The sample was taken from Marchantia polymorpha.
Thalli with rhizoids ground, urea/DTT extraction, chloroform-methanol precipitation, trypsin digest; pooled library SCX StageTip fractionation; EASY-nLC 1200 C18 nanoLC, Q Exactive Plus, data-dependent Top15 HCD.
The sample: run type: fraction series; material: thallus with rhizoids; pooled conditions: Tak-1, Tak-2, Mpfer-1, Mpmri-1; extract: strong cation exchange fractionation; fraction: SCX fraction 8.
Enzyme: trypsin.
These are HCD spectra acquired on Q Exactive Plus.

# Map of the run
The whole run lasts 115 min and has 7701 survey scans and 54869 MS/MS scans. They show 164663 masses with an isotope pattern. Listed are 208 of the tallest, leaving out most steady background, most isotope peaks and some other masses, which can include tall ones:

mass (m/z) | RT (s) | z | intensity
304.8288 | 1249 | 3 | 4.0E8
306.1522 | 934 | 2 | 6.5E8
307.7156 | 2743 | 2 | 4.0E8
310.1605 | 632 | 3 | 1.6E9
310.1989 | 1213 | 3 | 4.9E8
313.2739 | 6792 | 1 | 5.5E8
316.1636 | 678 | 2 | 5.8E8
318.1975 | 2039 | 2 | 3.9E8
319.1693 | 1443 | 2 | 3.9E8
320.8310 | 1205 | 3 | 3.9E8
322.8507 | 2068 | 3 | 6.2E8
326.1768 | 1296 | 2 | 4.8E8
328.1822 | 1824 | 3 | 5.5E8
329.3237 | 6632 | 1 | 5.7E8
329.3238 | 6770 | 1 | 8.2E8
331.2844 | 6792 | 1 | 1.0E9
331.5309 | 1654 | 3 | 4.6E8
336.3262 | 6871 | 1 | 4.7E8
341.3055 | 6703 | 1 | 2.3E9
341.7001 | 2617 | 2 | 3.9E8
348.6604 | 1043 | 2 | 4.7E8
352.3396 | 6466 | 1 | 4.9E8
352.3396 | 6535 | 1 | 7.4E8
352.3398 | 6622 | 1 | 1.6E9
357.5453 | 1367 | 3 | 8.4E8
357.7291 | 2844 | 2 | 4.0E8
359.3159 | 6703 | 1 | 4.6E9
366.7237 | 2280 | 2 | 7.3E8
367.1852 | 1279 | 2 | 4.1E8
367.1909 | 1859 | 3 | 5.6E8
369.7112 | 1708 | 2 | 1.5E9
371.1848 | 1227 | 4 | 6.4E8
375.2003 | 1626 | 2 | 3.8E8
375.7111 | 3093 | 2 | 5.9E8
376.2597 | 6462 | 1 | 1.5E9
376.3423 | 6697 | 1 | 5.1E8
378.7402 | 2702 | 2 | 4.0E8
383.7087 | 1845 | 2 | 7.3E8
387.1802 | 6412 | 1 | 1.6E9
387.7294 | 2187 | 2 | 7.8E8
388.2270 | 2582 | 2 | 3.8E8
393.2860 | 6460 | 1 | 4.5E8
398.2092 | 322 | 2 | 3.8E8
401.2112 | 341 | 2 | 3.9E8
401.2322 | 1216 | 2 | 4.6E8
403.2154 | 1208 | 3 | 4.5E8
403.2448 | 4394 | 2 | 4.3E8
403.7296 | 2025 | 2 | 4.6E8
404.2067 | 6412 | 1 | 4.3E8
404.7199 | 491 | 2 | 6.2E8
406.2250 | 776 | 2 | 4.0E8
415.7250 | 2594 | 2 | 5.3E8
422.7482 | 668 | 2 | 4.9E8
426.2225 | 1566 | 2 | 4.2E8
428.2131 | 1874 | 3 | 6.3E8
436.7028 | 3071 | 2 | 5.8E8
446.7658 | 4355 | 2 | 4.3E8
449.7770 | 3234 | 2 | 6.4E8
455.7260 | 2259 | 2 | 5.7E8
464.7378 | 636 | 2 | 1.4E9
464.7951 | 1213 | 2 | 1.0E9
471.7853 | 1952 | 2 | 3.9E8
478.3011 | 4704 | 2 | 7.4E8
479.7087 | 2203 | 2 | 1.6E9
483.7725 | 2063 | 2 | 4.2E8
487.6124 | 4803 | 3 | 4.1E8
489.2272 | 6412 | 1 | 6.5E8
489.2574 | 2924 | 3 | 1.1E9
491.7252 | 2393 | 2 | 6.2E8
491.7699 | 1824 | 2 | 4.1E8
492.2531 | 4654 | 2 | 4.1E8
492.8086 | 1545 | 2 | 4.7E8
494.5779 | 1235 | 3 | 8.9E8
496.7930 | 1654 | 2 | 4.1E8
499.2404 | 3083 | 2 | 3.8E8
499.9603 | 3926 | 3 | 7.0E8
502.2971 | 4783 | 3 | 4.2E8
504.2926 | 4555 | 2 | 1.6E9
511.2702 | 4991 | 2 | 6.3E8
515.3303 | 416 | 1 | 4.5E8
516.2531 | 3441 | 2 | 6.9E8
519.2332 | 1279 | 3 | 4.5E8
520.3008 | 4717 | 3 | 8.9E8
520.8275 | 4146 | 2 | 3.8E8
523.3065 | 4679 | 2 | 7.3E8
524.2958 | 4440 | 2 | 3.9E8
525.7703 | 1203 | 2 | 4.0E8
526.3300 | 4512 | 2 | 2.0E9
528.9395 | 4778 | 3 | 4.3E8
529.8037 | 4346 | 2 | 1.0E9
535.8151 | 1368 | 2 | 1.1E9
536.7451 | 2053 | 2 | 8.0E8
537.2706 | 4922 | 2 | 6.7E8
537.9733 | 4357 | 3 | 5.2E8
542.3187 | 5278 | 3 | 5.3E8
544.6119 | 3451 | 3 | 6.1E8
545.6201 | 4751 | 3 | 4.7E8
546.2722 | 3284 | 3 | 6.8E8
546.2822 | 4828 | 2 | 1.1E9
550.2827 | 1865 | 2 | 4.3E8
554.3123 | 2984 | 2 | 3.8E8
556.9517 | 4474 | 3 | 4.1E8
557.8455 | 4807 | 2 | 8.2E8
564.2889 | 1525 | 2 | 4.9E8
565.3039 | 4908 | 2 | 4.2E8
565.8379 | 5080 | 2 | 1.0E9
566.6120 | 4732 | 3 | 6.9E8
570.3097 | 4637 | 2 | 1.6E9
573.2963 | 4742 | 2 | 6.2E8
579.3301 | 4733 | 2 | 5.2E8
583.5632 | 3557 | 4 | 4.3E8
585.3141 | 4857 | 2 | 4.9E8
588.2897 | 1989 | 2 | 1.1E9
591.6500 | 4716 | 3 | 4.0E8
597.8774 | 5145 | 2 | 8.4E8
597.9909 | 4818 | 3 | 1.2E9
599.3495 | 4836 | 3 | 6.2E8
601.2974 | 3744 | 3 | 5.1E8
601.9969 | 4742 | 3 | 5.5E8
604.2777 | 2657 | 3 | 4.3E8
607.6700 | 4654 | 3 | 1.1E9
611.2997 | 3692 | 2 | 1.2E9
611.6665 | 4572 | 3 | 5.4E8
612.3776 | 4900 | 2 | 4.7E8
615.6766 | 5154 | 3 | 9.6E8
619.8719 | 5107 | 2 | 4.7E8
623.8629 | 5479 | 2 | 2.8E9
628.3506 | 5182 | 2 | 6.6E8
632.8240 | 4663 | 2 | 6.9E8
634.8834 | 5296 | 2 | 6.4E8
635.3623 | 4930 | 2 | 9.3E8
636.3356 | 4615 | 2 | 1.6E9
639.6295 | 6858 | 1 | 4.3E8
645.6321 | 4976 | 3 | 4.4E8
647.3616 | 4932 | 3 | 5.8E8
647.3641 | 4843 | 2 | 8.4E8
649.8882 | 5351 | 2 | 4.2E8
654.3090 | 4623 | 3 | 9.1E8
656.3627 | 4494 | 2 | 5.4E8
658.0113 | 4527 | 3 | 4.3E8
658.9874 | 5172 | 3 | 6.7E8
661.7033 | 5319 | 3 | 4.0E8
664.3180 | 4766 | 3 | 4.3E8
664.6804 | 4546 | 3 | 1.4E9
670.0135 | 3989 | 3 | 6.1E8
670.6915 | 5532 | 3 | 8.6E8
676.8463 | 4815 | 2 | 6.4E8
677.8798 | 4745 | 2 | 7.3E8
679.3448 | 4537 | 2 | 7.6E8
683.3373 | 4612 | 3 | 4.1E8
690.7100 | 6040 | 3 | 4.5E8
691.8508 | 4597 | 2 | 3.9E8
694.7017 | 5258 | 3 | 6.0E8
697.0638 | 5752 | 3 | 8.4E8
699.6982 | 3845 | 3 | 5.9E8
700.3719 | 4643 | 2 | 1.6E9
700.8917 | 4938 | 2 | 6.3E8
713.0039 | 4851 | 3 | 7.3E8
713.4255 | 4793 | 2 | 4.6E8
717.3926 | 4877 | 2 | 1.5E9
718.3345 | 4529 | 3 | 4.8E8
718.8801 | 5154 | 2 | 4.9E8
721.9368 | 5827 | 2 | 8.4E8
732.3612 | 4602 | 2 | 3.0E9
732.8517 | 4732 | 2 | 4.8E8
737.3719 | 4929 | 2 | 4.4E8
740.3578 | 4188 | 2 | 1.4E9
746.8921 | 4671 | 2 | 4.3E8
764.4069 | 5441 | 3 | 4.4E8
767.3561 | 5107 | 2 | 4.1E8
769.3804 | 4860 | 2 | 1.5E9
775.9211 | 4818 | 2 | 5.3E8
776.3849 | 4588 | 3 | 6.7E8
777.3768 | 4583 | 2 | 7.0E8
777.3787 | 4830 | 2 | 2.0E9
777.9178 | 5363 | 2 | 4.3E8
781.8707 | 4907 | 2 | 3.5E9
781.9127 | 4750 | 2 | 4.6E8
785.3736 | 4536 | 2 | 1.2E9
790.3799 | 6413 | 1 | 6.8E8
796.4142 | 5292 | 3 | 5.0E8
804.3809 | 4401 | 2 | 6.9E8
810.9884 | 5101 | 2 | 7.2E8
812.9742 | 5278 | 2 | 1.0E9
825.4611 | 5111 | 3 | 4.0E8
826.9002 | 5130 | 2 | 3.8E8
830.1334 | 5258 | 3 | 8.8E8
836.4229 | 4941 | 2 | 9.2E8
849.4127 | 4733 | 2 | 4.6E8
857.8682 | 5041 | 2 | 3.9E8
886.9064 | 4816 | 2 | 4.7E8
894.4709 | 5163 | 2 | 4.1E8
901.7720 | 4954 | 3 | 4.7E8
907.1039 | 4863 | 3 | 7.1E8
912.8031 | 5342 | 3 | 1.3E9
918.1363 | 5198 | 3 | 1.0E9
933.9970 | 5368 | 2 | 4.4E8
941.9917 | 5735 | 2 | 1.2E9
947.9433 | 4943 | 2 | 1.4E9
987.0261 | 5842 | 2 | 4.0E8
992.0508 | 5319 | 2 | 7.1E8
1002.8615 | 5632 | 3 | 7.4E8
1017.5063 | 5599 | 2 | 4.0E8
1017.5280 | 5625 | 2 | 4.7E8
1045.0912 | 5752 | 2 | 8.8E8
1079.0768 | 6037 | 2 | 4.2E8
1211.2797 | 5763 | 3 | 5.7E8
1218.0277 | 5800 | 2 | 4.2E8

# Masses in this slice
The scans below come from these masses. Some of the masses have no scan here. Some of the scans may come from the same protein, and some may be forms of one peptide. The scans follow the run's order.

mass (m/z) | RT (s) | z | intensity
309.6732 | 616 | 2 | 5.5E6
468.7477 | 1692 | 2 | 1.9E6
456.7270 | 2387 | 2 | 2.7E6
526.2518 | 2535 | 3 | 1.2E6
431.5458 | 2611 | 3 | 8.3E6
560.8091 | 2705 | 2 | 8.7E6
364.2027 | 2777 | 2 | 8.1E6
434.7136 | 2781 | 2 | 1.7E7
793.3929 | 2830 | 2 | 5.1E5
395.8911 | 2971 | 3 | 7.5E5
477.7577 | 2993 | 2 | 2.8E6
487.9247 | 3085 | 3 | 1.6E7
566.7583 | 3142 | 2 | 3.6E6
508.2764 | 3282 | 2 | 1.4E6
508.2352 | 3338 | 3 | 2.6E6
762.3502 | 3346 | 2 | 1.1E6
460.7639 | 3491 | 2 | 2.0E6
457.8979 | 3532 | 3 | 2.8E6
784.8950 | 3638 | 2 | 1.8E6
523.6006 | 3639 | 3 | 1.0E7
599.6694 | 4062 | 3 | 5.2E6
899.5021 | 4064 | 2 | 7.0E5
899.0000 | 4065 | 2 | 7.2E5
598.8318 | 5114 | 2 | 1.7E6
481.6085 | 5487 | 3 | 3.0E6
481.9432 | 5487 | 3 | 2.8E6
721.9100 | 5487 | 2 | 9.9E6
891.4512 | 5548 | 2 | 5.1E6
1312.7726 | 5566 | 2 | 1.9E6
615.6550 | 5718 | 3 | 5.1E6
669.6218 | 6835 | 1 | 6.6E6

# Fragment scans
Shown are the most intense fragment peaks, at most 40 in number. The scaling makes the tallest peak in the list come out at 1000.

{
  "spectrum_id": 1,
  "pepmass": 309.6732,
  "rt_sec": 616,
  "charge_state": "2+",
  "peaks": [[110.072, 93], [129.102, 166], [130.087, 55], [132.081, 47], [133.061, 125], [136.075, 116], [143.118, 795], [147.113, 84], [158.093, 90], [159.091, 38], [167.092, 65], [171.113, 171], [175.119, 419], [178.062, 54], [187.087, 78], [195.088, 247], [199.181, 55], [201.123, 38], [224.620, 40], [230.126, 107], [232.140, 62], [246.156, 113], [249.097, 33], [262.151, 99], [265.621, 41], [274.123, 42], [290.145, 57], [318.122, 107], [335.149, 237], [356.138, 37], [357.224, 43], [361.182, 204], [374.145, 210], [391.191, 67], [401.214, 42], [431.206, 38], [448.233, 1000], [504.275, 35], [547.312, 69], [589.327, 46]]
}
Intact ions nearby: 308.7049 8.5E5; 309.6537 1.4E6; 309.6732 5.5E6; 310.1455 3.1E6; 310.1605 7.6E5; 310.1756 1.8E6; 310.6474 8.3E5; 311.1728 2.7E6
Marked peaks: none made
Call: no reliable match

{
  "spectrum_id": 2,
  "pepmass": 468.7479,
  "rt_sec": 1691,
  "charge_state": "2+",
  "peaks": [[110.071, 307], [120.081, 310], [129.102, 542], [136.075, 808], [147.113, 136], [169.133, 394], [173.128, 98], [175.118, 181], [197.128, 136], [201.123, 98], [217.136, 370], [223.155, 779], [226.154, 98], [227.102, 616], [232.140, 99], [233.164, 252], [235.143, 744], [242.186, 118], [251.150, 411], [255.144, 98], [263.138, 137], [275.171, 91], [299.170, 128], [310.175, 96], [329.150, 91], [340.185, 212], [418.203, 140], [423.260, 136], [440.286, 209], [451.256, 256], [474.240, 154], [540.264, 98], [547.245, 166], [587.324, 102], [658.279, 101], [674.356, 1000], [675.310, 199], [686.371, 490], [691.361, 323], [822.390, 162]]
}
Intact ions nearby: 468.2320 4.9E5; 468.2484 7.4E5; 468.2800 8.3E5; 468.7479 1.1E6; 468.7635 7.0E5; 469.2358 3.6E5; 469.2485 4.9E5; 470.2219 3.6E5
Marked peaks: 175.12 is y(1), 474.24 is y(4), 587.32 is y(5), 674.36 is y(6), 263.14 is b(2), 235.14 is a(2), 299.17 is LAN internal, 136.08 is imm. Y
Call: YVSLANNR 0.99
Protein: Leucine-rich repeat-containing N-terminal plant-type domain-containing protein (AXG93_154s1970, A0A176VK54)

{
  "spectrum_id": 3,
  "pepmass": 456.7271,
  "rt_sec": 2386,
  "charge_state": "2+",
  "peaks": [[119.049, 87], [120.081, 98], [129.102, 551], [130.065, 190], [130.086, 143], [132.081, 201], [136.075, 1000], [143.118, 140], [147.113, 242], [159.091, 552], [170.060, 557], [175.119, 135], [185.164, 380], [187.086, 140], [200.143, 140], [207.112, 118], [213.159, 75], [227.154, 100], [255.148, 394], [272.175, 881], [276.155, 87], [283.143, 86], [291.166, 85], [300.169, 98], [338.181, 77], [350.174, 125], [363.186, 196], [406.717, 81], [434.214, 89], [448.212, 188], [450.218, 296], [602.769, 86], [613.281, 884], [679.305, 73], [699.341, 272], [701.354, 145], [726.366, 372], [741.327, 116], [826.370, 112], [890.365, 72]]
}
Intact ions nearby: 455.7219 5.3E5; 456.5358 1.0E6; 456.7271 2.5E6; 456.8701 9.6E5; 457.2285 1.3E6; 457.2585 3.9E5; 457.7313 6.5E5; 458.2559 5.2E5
Marked peaks: 147.11 is y(1), 276.16 is y(2), 363.19 is y(3), 450.22 is y(4), 613.28 is y(5), 726.37 is y(6), 300.17 is b(2), 129.10 is y(1)-18, 130.09 is y(1)-17, 272.18 is a(2), 448.21 is precursor-17(2+), 136.08 is imm. Y, 159.09 is imm. W
Call: WIYSSEK 0.90; else WIYDTSK 0.05
Protein: NAD-dependent epimerase/dehydratase domain-containing protein (AXG93_1962s1020, A0A176WG22)

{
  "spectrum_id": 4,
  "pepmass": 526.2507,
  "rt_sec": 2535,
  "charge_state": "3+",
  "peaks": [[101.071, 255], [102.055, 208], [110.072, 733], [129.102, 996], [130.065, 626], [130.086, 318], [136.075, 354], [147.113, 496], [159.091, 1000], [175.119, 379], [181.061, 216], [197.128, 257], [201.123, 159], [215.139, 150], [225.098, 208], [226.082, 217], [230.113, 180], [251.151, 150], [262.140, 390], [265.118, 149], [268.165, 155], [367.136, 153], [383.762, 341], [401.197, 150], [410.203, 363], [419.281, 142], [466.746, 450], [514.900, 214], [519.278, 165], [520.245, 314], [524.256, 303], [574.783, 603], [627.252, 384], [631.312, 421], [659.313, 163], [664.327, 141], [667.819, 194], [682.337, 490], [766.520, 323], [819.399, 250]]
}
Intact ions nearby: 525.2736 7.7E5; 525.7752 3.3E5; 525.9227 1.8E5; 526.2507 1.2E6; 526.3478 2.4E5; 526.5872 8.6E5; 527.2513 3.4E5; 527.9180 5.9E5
Marked peaks: 147.11 is y(1), 262.14 is y(2), 519.28 is y(4), 682.34 is y(5), 819.40 is y(6), 410.20 is y(6)(2+), 466.75 is y(7)(2+), 524.26 is y(8)(2+), 574.78 is y(9)(2+), 667.82 is y(10)(2+), 129.10 is y(1)-18, 130.09 is y(1)-17, 664.33 is y(5)-18, 659.31 is y(10)-17(2+), 225.10 is b(2)-18, 226.08 is b(2)-17, 627.25 is b(5)-18, 101.07 is a(1), 401.20 is a(3), 520.25 is precursor-18(3+), 251.15 is IH internal, 102.06 is imm. E, 110.07 is imm. H, 136.08 is imm. Y, 159.09 is imm. W
Call: QNWTDIHYKEDK 0.99
Protein: Calcyclin-binding protein (AXG93_1593s1530, A0A176WMU5)

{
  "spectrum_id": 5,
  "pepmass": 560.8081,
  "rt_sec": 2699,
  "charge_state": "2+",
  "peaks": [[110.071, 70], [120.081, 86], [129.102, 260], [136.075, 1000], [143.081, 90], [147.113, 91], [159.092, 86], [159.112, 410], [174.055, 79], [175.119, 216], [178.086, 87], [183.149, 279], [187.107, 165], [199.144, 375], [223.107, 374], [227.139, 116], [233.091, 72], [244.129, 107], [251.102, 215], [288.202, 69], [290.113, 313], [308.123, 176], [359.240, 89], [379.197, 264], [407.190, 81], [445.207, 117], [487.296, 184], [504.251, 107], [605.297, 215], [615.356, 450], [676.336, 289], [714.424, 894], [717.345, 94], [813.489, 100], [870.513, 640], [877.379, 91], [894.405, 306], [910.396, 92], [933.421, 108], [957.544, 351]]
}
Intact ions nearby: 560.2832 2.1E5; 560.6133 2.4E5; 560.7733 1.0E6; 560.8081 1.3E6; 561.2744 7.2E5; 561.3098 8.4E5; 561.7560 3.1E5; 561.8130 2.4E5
Marked peaks: 175.12 is y(1), 288.20 is y(2), 359.24 is y(3), 487.30 is y(4), 615.36 is y(5), 714.42 is y(6), 813.49 is y(7), 870.51 is y(8), 957.54 is y(9), 251.10 is b(2), 308.12 is b(3), 407.19 is b(4), 233.09 is b(2)-18, 290.11 is b(3)-18, 223.11 is a(2), 379.20 is a(4), 199.14 is VV internal, 244.13 is SGV internal, 136.08 is imm. Y
Call: YSGVVQQAIR 0.99
Protein: DNA/pantothenate metabolism flavoprotein C-terminal domain-containing protein (Mp_3g13870, A0AAF6B0J2)

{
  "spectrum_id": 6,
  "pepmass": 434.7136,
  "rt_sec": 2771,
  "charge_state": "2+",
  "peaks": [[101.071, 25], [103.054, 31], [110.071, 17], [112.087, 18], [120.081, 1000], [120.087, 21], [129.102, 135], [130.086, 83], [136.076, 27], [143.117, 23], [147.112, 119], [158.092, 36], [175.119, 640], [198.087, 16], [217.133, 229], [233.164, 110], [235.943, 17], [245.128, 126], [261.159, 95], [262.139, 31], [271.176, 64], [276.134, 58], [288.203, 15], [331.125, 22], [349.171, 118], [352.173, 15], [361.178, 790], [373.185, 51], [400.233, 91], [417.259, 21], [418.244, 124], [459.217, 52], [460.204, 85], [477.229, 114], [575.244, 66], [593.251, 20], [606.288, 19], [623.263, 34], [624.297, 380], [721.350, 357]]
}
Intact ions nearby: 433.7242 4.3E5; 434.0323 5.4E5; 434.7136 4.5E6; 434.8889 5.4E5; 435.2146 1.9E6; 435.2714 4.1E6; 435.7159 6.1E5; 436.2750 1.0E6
Marked peaks: 147.11 is y(1), 262.14 is y(2), 349.17 is y(3), 477.23 is y(4), 624.30 is y(5), 721.35 is y(6), 361.18 is y(6)(2+), 245.13 is b(2), 129.10 is y(1)-18, 130.09 is y(1)-17, 459.22 is y(4)-18, 460.20 is y(4)-17, 606.29 is y(5)-18, 352.17 is y(6)-18(2+), 217.13 is a(2), 276.13 is FQ internal, 331.13 is QSD internal, 373.19 is PFQ internal, 575.24 is PFQSD internal, 101.07 is imm. Q, 120.08 is imm. F
Call: FPFQSDK 0.99
Protein: Plastid lipid-associated protein/fibrillin conserved domain-containing protein (AXG93_4605s1020, A0A176WNQ1)

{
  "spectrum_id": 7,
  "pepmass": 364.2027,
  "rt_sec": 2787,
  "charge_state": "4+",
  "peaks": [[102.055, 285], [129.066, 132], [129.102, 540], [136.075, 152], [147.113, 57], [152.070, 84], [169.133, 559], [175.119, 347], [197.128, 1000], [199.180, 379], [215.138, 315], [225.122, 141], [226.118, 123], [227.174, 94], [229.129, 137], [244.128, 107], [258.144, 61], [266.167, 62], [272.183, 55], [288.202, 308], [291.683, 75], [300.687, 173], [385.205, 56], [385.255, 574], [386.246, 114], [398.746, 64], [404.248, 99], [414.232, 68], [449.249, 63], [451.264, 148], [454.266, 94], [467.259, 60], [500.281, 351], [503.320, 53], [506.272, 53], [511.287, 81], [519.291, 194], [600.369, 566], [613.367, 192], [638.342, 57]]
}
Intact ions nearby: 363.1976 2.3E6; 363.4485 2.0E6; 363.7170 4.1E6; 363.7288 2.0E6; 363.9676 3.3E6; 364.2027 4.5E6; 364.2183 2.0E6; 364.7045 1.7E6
Marked peaks: none made
Call: no peptide assigned

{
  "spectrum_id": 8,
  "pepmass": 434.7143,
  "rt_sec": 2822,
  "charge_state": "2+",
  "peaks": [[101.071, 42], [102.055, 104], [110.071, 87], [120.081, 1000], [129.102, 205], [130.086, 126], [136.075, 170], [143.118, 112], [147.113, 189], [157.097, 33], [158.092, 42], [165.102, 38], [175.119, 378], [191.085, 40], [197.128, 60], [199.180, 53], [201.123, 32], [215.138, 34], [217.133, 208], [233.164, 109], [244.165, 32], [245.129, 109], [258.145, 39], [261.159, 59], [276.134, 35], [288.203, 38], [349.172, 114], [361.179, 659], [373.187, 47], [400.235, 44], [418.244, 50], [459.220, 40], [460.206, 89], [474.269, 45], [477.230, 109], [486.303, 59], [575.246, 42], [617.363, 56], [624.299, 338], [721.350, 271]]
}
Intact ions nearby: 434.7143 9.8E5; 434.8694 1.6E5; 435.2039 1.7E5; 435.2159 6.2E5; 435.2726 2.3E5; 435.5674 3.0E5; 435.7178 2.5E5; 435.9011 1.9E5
The same precursor as scan 6. The peaks in common include that scan's b(2), y(1), y(3), y(4), y(5), y(6) and y(6)(2+).
Marked peaks: 147.11 is y(1), 349.17 is y(3), 477.23 is y(4), 624.30 is y(5), 721.35 is y(6), 361.18 is y(6)(2+), 245.13 is b(2), 129.10 is y(1)-18, 130.09 is y(1)-17, 459.22 is y(4)-18, 460.21 is y(4)-17, 217.13 is a(2), 276.13 is FQ internal, 373.19 is PFQ internal, 575.25 is PFQSD internal, 101.07 is imm. Q, 120.08 is imm. F
Call: FPFQSDK 0.99
Protein: Plastid lipid-associated protein/fibrillin conserved domain-containing protein (AXG93_4605s1020, A0A176WNQ1)

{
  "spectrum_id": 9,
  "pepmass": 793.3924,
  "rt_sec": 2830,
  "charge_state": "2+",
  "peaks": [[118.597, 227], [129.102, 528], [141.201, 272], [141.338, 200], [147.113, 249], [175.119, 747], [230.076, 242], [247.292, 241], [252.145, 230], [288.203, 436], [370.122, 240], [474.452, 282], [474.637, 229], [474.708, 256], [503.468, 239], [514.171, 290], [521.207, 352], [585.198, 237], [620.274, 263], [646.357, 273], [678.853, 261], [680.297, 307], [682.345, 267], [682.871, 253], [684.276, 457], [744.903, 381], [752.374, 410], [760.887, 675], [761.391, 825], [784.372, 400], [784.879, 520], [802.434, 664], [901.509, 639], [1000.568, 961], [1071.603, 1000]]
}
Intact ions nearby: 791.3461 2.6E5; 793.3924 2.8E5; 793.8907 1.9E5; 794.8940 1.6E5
Marked peaks: 175.12 is y(1), 802.43 is y(7), 901.51 is y(8), 1000.57 is y(9), 1071.60 is y(10), 230.08 is b(2), 514.17 is b(4), 585.20 is b(5), 684.28 is b(6), 521.21 is b(5)-64, 620.27 is b(6)-64, 760.89 is precursor-64(2+), 784.37 is precursor-17(2+), 761.39 is precursor-64(2+) iso1, 784.88 is precursor-17(2+) iso1
Call: NDM[+15.9949]HAVVANELVTR isolated at M+1 0.75; else NDMH[+15.9949]AVVANELVTR isolated at M+1 0.15
Protein: DNA/pantothenate metabolism flavoprotein C-terminal domain-containing protein (Mp_3g13870, A0AAF6B0J2)

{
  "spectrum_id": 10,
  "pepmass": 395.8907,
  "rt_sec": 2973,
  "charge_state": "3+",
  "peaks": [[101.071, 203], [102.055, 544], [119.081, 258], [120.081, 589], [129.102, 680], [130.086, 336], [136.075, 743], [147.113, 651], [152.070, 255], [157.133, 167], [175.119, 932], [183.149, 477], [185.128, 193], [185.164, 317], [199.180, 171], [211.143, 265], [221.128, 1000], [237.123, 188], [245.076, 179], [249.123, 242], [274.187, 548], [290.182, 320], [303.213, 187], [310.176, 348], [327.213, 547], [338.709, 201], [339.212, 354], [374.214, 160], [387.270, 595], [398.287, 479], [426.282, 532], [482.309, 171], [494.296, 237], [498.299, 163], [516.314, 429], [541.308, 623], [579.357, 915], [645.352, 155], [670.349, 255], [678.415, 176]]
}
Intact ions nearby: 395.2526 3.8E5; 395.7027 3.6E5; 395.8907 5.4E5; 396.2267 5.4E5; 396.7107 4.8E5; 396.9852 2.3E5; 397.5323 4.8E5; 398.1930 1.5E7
Marked peaks: 175.12 is y(1), 274.19 is y(2), 387.27 is y(3), 516.31 is y(4), 645.35 is y(5), 327.21 is b(3), 426.28 is b(4), 541.31 is b(5), 670.35 is b(6), 498.30 is y(4)-18, 398.29 is a(4), 102.06 is imm. E
Call: RLGVDEELVR 0.99
Protein: 1-(5-phosphoribosyl)-5-[(5-phosphoribosylamino)methylideneamino] imidazole-4-carboxamide isomerase HISN3, chloroplastic (AXG93_4485s1210, A0A176WGB4)

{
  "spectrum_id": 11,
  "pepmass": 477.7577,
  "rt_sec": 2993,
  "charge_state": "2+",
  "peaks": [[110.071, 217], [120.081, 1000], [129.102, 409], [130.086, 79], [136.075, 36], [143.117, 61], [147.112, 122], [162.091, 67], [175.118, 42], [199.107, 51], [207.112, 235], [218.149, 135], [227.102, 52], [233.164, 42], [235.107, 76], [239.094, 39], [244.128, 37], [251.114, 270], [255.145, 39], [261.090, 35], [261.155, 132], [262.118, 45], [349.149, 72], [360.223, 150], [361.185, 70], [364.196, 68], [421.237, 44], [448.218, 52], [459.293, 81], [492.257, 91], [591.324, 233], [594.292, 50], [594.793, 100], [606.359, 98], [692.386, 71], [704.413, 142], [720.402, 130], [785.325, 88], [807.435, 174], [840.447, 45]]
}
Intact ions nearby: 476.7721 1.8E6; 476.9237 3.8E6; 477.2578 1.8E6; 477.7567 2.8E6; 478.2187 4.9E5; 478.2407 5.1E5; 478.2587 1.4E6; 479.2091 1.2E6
Marked peaks: 147.11 is y(1), 261.16 is y(2), 360.22 is y(3), 459.29 is y(4), 606.36 is y(5), 720.40 is y(6), 807.44 is y(7), 235.11 is b(2), 349.15 is b(3), 129.10 is y(1)-18, 130.09 is y(1)-17, 244.13 is y(2)-17, 207.11 is a(2), 262.12 is NF internal, 361.19 is NFV internal, 448.22 is SNFV internal, 120.08 is imm. F
Call: FSNFVVNK 0.99
Protein: 1-(5-phosphoribosyl)-5-[(5-phosphoribosylamino)methylideneamino] imidazole-4-carboxamide isomerase HISN3, chloroplastic (AXG93_4485s1210, A0A176WGB4)

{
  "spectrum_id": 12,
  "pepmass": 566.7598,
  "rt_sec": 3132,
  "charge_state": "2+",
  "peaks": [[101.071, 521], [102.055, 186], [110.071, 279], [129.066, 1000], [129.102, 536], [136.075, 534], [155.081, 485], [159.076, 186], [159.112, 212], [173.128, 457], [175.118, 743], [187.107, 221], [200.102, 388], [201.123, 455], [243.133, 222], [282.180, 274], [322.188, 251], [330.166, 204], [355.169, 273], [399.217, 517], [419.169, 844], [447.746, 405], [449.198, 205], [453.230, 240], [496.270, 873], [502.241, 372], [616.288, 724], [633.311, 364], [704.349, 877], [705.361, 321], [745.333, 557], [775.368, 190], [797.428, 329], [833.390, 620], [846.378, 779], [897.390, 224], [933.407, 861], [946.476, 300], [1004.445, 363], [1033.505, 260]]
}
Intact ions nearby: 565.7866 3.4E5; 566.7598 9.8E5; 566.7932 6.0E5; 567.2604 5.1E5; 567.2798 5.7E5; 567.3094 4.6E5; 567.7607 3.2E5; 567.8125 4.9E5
Marked peaks: 175.12 is y(1), 453.23 is y(3), 616.29 is y(4), 745.33 is y(5), 846.38 is y(6), 933.41 is y(7), 1004.45 is y(8), 129.07 is b(2), 200.10 is b(3), 101.07 is a(2), 102.06 is imm. E, 136.08 is imm. Y
Call: GAASTEYFMR 0.99
Protein: DNA/pantothenate metabolism flavoprotein C-terminal domain-containing protein (Mp_3g13870, A0AAF6B0J2)
Looks chimeric with: VSLEAC[+57.0215]VQAR (2+, m/z 566.79): 187.11 is b(2), 633.31 is y(5), 704.35 is y(6), 833.39 is y(7), 946.48 is y(8), 1033.51 is y(9)

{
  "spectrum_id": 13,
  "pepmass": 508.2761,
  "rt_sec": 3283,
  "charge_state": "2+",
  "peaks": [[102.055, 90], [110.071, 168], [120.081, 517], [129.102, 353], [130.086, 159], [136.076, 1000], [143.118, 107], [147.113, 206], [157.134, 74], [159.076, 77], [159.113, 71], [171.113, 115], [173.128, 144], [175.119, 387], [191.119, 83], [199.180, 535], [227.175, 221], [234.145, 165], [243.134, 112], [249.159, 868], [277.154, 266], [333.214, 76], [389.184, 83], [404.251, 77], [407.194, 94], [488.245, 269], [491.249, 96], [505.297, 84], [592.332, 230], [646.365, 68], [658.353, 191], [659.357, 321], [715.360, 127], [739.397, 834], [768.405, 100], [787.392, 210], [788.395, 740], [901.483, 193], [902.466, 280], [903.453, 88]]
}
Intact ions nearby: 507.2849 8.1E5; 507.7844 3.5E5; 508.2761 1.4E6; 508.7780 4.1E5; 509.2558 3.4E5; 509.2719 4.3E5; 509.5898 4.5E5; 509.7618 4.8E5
Marked peaks: 147.11 is y(1), 234.15 is y(2), 333.21 is y(3), 404.25 is y(4), 505.30 is y(5), 592.33 is y(6), 739.40 is y(7), 902.47 is y(8), 277.15 is b(2), 129.10 is y(1)-18, 130.09 is y(1)-17, 249.16 is a(2), 143.12 is AV-28 internal, 171.11 is AV internal, 407.19 is FSTA internal, 120.08 is imm. F, 136.08 is imm. Y
Call: IYFSTAVSK 0.99
Protein: Hexosyltransferase (AXG93_2153s1060, A0A176WJN6)

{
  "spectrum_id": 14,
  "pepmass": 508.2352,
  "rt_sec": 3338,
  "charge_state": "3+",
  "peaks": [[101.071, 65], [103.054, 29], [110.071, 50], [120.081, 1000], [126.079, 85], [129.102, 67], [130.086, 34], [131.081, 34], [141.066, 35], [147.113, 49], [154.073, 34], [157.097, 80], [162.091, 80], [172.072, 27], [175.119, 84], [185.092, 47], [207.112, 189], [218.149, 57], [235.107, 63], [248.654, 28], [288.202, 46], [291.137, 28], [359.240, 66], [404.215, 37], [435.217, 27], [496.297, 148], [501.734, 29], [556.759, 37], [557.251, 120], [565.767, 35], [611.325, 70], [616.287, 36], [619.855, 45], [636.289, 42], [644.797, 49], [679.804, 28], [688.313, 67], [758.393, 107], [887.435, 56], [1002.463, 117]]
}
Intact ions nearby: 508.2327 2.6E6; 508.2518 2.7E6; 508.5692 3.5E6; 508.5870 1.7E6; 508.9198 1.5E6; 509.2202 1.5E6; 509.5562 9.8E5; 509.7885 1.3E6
Marked peaks: 175.12 is y(1), 288.20 is y(2), 359.24 is y(3), 496.30 is y(4), 248.65 is y(4)(2+), 611.33 is y(5), 758.39 is y(6), 887.44 is y(7), 1002.46 is y(8), 501.73 is y(8)(2+), 565.77 is y(9)(2+), 616.29 is y(10)(2+), 644.80 is y(11)(2+), 688.31 is y(12)(2+), 235.11 is b(2), 435.22 is y(7)-18(2+), 556.76 is y(9)-18(2+), 557.25 is y(9)-17(2+), 636.29 is y(11)-17(2+), 679.80 is y(12)-17(2+), 207.11 is a(2), 101.07 is imm. Q, 110.07 is imm. H, 120.08 is imm. F
Call: FSGTQDEFDHALR 0.99
Protein: Nuclear cap-binding protein subunit 2 (Mp_1g20560, A0AAF6ASB8)

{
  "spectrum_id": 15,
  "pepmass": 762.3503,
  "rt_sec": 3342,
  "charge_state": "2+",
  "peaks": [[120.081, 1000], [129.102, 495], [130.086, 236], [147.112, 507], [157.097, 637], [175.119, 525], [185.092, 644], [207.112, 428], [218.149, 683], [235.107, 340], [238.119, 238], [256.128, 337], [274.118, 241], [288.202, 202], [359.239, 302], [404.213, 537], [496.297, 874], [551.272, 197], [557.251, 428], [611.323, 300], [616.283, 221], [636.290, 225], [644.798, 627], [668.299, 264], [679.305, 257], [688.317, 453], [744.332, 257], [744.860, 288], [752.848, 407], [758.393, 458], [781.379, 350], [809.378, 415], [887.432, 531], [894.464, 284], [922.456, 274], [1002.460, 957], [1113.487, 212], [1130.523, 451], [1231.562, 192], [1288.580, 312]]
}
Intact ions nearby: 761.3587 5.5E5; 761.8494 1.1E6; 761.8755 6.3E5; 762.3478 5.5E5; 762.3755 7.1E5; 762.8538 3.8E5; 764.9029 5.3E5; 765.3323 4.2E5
Marked peaks: 175.12 is y(1), 288.20 is y(2), 359.24 is y(3), 496.30 is y(4), 611.32 is y(5), 758.39 is y(6), 887.43 is y(7), 1002.46 is y(8), 1130.52 is y(9), 1231.56 is y(10), 616.28 is y(10)(2+), 1288.58 is y(11), 644.80 is y(11)(2+), 688.32 is y(12)(2+), 235.11 is b(2), 1113.49 is y(9)-17, 557.25 is y(9)-17(2+), 636.29 is y(11)-17(2+), 679.31 is y(12)-18(2+), 274.12 is b(3)-18, 207.11 is a(2), 752.85 is precursor-18(2+), 120.08 is imm. F
Call: FSGTQDEFDHALR isolated at M+1 0.99
Protein: Nuclear cap-binding protein subunit 2 (Mp_1g20560, A0AAF6ASB8)

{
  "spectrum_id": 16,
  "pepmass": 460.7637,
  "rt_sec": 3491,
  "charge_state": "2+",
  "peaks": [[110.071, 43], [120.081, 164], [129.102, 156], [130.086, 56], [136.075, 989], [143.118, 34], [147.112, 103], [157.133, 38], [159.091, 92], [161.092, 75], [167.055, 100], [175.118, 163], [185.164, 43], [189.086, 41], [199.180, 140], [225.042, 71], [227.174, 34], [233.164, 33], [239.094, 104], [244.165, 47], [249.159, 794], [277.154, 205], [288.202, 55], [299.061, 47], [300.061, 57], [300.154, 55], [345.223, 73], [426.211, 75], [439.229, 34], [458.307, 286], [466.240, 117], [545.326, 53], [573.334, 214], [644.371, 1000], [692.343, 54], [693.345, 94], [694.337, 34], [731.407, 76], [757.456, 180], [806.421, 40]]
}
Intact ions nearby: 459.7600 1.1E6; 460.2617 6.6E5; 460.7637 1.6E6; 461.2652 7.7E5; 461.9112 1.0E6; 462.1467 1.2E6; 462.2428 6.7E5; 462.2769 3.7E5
Marked peaks: 175.12 is y(1), 345.22 is y(3), 458.31 is y(4), 573.33 is y(5), 644.37 is y(6), 757.46 is y(7), 277.15 is b(2), 249.16 is a(2), 300.15 is LAD internal, 136.08 is imm. Y
Call: YLADIVAR 0.99
Protein: NAD-dependent epimerase/dehydratase domain-containing protein (AXG93_1962s1020, A0A176WG22)

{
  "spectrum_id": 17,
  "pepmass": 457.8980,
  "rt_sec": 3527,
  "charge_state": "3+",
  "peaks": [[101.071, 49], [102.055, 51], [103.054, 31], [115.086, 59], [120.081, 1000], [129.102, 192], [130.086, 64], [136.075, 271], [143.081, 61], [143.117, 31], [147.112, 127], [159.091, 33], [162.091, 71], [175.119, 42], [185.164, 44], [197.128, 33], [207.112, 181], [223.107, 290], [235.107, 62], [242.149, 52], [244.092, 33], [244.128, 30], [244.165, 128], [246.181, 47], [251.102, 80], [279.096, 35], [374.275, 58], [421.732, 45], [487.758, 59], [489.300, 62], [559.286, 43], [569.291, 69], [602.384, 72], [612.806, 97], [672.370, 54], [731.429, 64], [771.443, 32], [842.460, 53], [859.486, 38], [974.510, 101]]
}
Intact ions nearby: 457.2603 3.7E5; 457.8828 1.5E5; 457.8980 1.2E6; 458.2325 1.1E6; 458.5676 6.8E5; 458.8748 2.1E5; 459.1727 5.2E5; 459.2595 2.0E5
Marked peaks: 147.11 is y(1), 246.18 is y(2), 374.28 is y(3), 489.30 is y(4), 602.38 is y(5), 731.43 is y(6), 859.49 is y(7), 974.51 is y(8), 487.76 is y(8)(2+), 569.29 is y(9)(2+), 612.81 is y(10)(2+), 235.11 is b(2), 129.10 is y(1)-18, 130.09 is y(1)-17, 842.46 is y(7)-17, 421.73 is y(7)-17(2+), 207.11 is a(2), 223.11 is SY-28 internal, 244.09 is DQ internal, 244.13 is DK internal, 251.10 is SY internal, 279.10 is YD internal, 101.07 is imm. Q, 102.06 is imm. E, 120.08 is imm. F, 136.08 is imm. Y
Call: FSYDQELDKVK 0.99
Protein: Calcyclin-binding protein (AXG93_1593s1530, A0A176WMU5)

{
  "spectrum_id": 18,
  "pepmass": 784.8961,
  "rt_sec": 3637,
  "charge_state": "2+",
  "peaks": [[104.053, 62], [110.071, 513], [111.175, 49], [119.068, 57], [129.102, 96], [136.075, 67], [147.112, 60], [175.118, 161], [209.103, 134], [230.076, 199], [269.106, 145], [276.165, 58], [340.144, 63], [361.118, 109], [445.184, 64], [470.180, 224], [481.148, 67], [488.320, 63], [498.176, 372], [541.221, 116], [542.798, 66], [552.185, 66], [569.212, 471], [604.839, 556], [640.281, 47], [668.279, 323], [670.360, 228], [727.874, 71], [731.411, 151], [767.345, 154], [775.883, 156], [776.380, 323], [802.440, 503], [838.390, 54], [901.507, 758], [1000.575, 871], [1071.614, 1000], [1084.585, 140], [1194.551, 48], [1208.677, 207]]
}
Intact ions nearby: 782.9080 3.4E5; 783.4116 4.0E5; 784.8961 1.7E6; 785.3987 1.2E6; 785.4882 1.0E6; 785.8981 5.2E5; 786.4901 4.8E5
Marked peaks: 175.12 is y(1), 276.17 is y(2), 488.32 is y(4), 731.41 is y(6), 802.44 is y(7), 901.51 is y(8), 1000.58 is y(9), 1071.61 is y(10), 1208.68 is y(11), 604.84 is y(11)(2+), 670.36 is y(12)(2+), 727.87 is y(13)(2+), 230.08 is b(2), 361.12 is b(3), 498.18 is b(4), 569.21 is b(5), 668.28 is b(6), 767.35 is b(7), 838.39 is b(8), 1194.55 is b(11), 481.15 is b(4)-17, 552.19 is b(5)-17, 470.18 is a(4), 541.22 is a(5), 640.28 is a(6), 775.88 is precursor-18(2+), 776.38 is precursor-17(2+), 209.10 is HA internal, 269.11 is MH internal, 340.14 is MHA internal, 104.05 is imm. M, 110.07 is imm. H
Call: NDMHAVVANELVTR 0.99
Protein: DNA/pantothenate metabolism flavoprotein C-terminal domain-containing protein (Mp_3g13870, A0AAF6B0J2)

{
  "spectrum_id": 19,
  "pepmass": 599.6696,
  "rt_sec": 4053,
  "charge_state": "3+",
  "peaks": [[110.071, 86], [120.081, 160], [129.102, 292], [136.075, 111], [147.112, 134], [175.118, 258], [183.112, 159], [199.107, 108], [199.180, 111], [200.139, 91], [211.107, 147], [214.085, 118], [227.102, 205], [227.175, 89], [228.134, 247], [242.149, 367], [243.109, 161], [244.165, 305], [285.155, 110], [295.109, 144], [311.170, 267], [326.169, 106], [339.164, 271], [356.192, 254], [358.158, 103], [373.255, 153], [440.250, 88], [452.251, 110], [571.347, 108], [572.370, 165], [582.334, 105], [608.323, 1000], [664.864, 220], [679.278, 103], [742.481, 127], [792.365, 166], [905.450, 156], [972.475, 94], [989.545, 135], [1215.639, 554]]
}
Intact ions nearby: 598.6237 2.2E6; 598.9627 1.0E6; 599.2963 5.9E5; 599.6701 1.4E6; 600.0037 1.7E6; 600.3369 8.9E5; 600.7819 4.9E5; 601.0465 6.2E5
Marked peaks: 147.11 is y(1), 244.17 is y(2), 572.37 is y(5), 742.48 is y(7), 989.55 is y(9), 1215.64 is y(11), 608.32 is y(11)(2+), 664.86 is y(12)(2+), 228.13 is b(2), 285.16 is b(3), 356.19 is b(4), 129.10 is y(1)-18, 211.11 is b(2)-17, 339.16 is b(4)-17, 452.25 is b(5)-17, 200.14 is a(2), 199.11 is PE-28 internal, 199.18 is II-28 internal, 227.10 is PE internal, 227.18 is II internal, 242.15 is GAI internal, 243.11 is NGA internal
Call: LNGAIIPESC[+57.0215]GITVKPK 0.99
Protein: Calcyclin-binding protein (AXG93_1593s1530, A0A176WMU5)

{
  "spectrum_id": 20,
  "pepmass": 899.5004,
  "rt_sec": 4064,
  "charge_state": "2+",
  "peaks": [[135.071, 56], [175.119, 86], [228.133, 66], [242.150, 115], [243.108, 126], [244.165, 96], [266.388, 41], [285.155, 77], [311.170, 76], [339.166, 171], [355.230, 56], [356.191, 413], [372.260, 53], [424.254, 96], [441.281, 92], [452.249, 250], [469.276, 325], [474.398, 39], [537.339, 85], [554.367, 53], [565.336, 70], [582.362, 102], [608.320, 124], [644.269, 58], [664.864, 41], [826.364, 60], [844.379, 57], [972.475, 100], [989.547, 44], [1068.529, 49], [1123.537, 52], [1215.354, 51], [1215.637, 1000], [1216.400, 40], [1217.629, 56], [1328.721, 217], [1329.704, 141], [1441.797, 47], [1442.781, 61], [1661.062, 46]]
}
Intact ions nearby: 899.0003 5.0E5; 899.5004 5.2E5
Marked peaks: 244.17 is y(2), 372.26 is y(3), 989.55 is y(9), 1215.64 is y(11), 608.32 is y(11)(2+), 1328.72 is y(12), 664.86 is y(12)(2+), 1441.80 is y(13), 228.13 is b(2), 285.16 is b(3), 356.19 is b(4), 469.28 is b(5), 582.36 is b(6), 355.23 is y(3)-17, 554.37 is y(5)-18, 339.17 is b(4)-17, 452.25 is b(5)-17, 565.34 is b(6)-17, 441.28 is a(5), 242.15 is GAI internal, 243.11 is NGA internal, 644.27 is PESC[+57.0215]GI internal
Call: LNGAIIPESC[+57.0215]GITVKPK isolated at M+1 0.95
Protein: Calcyclin-binding protein (AXG93_1593s1530, A0A176WMU5)

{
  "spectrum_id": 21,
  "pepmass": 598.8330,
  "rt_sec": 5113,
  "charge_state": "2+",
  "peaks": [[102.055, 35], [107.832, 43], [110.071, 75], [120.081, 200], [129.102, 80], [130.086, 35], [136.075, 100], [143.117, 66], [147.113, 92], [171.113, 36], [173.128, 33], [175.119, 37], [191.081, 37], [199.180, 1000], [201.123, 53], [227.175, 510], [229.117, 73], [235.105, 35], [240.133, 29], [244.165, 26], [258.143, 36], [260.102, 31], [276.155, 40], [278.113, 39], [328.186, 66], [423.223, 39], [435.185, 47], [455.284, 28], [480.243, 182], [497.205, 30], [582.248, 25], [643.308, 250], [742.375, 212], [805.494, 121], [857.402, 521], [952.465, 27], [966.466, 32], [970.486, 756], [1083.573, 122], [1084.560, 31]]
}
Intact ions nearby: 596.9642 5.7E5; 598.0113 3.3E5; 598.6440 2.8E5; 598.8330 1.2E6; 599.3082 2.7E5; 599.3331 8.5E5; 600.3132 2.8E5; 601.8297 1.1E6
Marked peaks: 147.11 is y(1), 276.16 is y(2), 423.22 is y(3), 480.24 is y(4), 643.31 is y(5), 742.38 is y(6), 857.40 is y(7), 970.49 is y(8), 1083.57 is y(9), 227.18 is b(2), 455.28 is b(4), 129.10 is y(1)-18, 130.09 is y(1)-17, 258.14 is y(2)-18, 199.18 is a(2), 201.12 is ID-28 internal, 229.12 is ID internal, 328.19 is IDV internal, 435.19 is DVYG internal, 497.21 is YGFE internal, 102.06 is imm. E, 120.08 is imm. F, 136.08 is imm. Y
Call: LLIDVYGFEK 0.99
Protein: Peptidase C14 caspase domain-containing protein (AXG93_3340s1220, A0A176VUH5)

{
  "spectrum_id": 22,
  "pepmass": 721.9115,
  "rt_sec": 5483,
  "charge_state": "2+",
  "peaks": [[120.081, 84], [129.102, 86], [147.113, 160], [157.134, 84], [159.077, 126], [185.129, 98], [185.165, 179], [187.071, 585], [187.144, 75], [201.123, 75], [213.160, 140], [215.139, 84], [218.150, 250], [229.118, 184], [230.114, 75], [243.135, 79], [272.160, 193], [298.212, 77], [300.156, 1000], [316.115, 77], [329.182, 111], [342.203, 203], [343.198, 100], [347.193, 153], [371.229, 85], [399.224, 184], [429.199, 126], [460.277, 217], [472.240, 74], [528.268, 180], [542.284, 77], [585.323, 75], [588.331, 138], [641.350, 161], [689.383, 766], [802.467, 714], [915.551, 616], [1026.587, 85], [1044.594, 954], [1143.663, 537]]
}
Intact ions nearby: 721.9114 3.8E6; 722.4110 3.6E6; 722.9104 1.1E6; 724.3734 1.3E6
Marked peaks: 147.11 is y(1), 218.15 is y(2), 347.19 is y(3), 460.28 is y(4), 588.33 is y(5), 689.38 is y(6), 802.47 is y(7), 915.55 is y(8), 1044.59 is y(9), 1143.66 is y(10), 187.07 is b(2), 300.16 is b(3), 399.22 is b(4), 528.27 is b(5), 641.35 is b(6), 129.10 is y(1)-18, 201.12 is y(2)-17, 329.18 is y(3)-18, 1026.59 is y(9)-18, 159.08 is a(2), 272.16 is a(3), 371.23 is a(4), 185.17 is IV-28 internal, 187.14 is IT-28 internal, 213.16 is IV internal, 215.14 is IT internal, 229.12 is VE internal, 230.11 is TQ internal, 243.14 is EI internal, 342.20 is EIV internal, 343.20 is ITQ internal, 472.24 is TQLE internal
Call: GEIVELITQLEAK 0.99
Protein: Plastid lipid-associated protein/fibrillin conserved domain-containing protein (AXG93_4605s1020, A0A176WNQ1)

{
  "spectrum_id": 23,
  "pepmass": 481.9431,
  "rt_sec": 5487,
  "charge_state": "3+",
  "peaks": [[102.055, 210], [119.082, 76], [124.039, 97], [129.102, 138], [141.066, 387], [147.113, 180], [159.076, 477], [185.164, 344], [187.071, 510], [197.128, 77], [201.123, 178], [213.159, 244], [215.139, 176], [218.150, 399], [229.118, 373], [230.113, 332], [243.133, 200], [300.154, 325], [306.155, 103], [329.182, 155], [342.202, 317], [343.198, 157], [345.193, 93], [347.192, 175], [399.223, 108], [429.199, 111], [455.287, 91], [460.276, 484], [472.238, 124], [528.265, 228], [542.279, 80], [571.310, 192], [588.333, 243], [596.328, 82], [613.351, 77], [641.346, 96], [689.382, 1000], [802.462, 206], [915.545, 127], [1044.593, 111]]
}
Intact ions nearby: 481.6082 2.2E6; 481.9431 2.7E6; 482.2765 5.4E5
Marked peaks: 147.11 is y(1), 218.15 is y(2), 347.19 is y(3), 460.28 is y(4), 588.33 is y(5), 689.38 is y(6), 345.19 is y(6)(2+), 802.46 is y(7), 915.55 is y(8), 1044.59 is y(9), 187.07 is b(2), 300.15 is b(3), 399.22 is b(4), 528.27 is b(5), 641.35 is b(6), 129.10 is y(1)-18, 201.12 is y(2)-17, 329.18 is y(3)-18, 571.31 is y(5)-17, 159.08 is a(2), 613.35 is a(6), 185.16 is IV-28 internal, 197.13 is IT-18 internal, 213.16 is IV internal, 215.14 is IT internal, 229.12 is VE internal, 230.11 is TQ internal, 243.13 is EI internal, 342.20 is EIV internal, 343.20 is ITQ internal, 455.29 is IVEL internal, 472.24 is TQLE internal, 102.06 is imm. E
Call: GEIVELITQLEAK isolated at M+1 0.99
Protein: Plastid lipid-associated protein/fibrillin conserved domain-containing protein (AXG93_4605s1020, A0A176WNQ1)

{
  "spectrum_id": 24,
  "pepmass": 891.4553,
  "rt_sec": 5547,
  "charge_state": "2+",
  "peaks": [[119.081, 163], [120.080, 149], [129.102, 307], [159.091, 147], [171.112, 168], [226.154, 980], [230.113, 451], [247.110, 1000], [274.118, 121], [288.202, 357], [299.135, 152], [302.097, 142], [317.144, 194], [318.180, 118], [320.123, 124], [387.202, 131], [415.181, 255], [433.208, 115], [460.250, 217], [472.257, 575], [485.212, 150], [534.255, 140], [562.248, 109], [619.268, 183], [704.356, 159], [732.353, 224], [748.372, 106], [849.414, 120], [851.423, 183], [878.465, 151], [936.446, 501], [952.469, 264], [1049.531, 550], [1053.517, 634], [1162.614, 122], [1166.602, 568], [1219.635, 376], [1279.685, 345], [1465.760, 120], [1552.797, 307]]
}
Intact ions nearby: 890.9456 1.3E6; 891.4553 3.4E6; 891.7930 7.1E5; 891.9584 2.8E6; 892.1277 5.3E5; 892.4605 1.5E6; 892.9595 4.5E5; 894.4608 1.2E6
Marked peaks: 288.20 is y(2), 460.25 is y(4), 851.42 is y(7), 952.47 is y(8), 1053.52 is y(9), 1166.60 is y(10), 1279.69 is y(11), 1465.76 is y(12), 1552.80 is y(13), 230.11 is b(2), 317.14 is b(3), 299.14 is b(3)-18, 485.21 is b(4)-18, 387.20 is SWL internal, 159.09 is imm. W
Call: TQSWLLTTYLDGDLR 0.99
Protein: Plastid lipid-associated protein/fibrillin conserved domain-containing protein (AXG93_4605s1020, A0A176WNQ1)

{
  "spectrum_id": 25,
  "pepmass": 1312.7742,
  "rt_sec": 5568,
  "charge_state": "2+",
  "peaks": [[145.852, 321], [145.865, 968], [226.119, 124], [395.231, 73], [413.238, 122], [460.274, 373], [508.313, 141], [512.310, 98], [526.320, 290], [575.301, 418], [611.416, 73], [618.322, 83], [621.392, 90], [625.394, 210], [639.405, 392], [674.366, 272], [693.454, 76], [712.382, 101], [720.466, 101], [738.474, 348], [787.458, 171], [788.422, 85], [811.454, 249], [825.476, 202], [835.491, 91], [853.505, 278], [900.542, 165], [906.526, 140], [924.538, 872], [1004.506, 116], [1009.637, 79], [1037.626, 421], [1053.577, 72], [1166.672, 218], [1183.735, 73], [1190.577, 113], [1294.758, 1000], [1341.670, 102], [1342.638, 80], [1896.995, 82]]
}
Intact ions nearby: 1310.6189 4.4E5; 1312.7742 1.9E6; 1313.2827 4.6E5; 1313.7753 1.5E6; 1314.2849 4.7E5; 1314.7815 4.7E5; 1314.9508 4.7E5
Marked peaks: none made
Call: unknown

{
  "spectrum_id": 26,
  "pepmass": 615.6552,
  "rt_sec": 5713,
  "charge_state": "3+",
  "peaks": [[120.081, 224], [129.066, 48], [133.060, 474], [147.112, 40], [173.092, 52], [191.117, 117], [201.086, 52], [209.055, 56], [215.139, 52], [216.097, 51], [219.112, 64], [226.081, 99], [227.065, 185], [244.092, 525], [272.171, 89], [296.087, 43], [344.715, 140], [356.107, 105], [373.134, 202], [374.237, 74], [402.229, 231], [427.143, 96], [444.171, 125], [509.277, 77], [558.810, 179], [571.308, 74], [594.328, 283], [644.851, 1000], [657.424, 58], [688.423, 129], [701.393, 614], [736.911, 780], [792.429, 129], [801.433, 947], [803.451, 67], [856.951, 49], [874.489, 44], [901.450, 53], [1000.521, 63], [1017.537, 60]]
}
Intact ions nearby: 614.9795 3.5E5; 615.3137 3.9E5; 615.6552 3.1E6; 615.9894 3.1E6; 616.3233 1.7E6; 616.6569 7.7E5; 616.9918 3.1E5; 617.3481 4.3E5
Marked peaks: 272.17 is y(2), 688.42 is y(5), 344.72 is y(5)(2+), 803.45 is y(6), 402.23 is y(6)(2+), 1017.54 is y(8), 509.28 is y(8)(2+), 558.81 is y(9)(2+), 594.33 is y(10)(2+), 644.85 is y(11)(2+), 701.39 is y(12)(2+), 736.91 is y(13)(2+), 801.43 is y(14)(2+), 244.09 is b(2), 373.13 is b(3), 444.17 is b(4), 901.45 is y(7)-17, 1000.52 is y(8)-17, 792.43 is y(14)-18(2+), 856.95 is y(15)-17(2+), 226.08 is b(2)-18, 227.07 is b(2)-17, 356.11 is b(3)-17, 427.14 is b(4)-17, 216.10 is a(2), 173.09 is TA internal, 201.09 is EA internal, 215.14 is IT internal, 120.08 is imm. F
Call: DQEAITAVVDDFLRPR 0.99
Protein: DNA/pantothenate metabolism flavoprotein C-terminal domain-containing protein (Mp_3g13870, A0AAF6B0J2)

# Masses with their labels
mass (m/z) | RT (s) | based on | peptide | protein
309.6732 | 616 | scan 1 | no label | -
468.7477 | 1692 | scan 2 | YVSLANNR | Leucine-rich repeat-containing N-terminal plant-type domain-containing protein (A0A176VK54)
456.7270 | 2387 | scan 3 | WIYSSEK | NAD-dependent epimerase/dehydratase domain-containing protein (A0A176WG22)
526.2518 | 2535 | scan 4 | QNWTDIHYKEDK | Calcyclin-binding protein (A0A176WMU5)
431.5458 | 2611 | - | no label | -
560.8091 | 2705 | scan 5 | YSGVVQQAIR | DNA/pantothenate metabolism flavoprotein C-terminal domain-containing protein (A0AAF6B0J2)
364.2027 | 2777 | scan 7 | no label | -
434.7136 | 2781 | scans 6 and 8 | FPFQSDK | Plastid lipid-associated protein/fibrillin conserved domain-containing protein (A0A176WNQ1)
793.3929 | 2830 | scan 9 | NDM[+15.9949]HAVVANELVTR isolated at M+1 (site uncertain) | DNA/pantothenate metabolism flavoprotein C-terminal domain-containing protein (A0AAF6B0J2)
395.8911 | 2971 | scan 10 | RLGVDEELVR | 1-(5-phosphoribosyl)-5-[(5-phosphoribosylamino)methylideneamino] imidazole-4-carboxamide isomerase HISN3, chloroplastic (A0A176WGB4)
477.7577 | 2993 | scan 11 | FSNFVVNK | 1-(5-phosphoribosyl)-5-[(5-phosphoribosylamino)methylideneamino] imidazole-4-carboxamide isomerase HISN3, chloroplastic (A0A176WGB4)
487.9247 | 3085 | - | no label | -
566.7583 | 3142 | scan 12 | GAASTEYFMR | DNA/pantothenate metabolism flavoprotein C-terminal domain-containing protein (A0AAF6B0J2)
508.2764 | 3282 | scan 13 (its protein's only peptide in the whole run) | IYFSTAVSK | Hexosyltransferase (A0A176WJN6) (rests on one peptide)
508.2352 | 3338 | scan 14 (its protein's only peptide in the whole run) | FSGTQDEFDHALR | Nuclear cap-binding protein subunit 2 (A0AAF6ASB8) (rests on one peptide)
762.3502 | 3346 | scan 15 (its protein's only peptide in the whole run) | FSGTQDEFDHALR isolated at M+1 | Nuclear cap-binding protein subunit 2 (A0AAF6ASB8) (rests on one peptide)
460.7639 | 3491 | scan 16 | YLADIVAR | NAD-dependent epimerase/dehydratase domain-containing protein (A0A176WG22)
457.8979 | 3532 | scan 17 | FSYDQELDKVK | Calcyclin-binding protein (A0A176WMU5)
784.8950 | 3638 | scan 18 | NDMHAVVANELVTR | DNA/pantothenate metabolism flavoprotein C-terminal domain-containing protein (A0AAF6B0J2)
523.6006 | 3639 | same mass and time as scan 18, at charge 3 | NDMHAVVANELVTR | DNA/pantothenate metabolism flavoprotein C-terminal domain-containing protein (A0AAF6B0J2)
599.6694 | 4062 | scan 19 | LNGAIIPESC[+57.0215]GITVKPK | Calcyclin-binding protein (A0A176WMU5)
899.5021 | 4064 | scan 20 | LNGAIIPESC[+57.0215]GITVKPK isolated at M+1 | Calcyclin-binding protein (A0A176WMU5)
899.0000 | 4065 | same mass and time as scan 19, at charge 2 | LNGAIIPESC[+57.0215]GITVKPK | Calcyclin-binding protein (A0A176WMU5)
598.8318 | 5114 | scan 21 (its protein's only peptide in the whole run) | LLIDVYGFEK | Peptidase C14 caspase domain-containing protein (A0A176VUH5) (rests on one peptide)
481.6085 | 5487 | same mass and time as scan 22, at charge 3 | GEIVELITQLEAK | Plastid lipid-associated protein/fibrillin conserved domain-containing protein (A0A176WNQ1)
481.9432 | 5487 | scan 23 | GEIVELITQLEAK isolated at M+1 | Plastid lipid-associated protein/fibrillin conserved domain-containing protein (A0A176WNQ1)
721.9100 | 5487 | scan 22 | GEIVELITQLEAK | Plastid lipid-associated protein/fibrillin conserved domain-containing protein (A0A176WNQ1)
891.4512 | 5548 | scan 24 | TQSWLLTTYLDGDLR | Plastid lipid-associated protein/fibrillin conserved domain-containing protein (A0A176WNQ1)
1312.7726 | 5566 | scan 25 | no label | -
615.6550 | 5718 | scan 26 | DQEAITAVVDDFLRPR | DNA/pantothenate metabolism flavoprotein C-terminal domain-containing protein (A0AAF6B0J2)
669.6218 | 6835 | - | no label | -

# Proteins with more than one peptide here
- Scans 3 and 16: 2 peptides of NAD-dependent epimerase/dehydratase domain-containing protein (AXG93_1962s1020, A0A176WG22). These scans cover residues 145-152 and 323-329 of its 360 residues.
- Scans 4, 17, 19 and 20: 3 peptides of Calcyclin-binding protein (AXG93_1593s1530, A0A176WMU5). These scans cover residues 172-182, 223-239 and 251-262 of its 318 residues.
- Scans 5, 9, 12, 18 and 26: 4 peptides of DNA/pantothenate metabolism flavoprotein C-terminal domain-containing protein (Mp_3g13870, A0AAF6B0J2). These scans cover residues 19-34, 81-90, 134-143 and 260-273 of its 355 residues.
- Scans 6, 8, 22, 23 and 24: 3 peptides of Plastid lipid-associated protein/fibrillin conserved domain-containing protein (AXG93_4605s1020, A0A176WNQ1). These scans cover residues 120-132 and 278-299 of its 320 residues.
- Scans 10 and 11: 2 peptides of 1-(5-phosphoribosyl)-5-[(5-phosphoribosylamino)methylideneamino] imidazole-4-carboxamide isomerase HISN3, chloroplastic (AXG93_4485s1210, A0A176WGB4). These scans cover residues 251-258 and 282-291 of its 356 residues.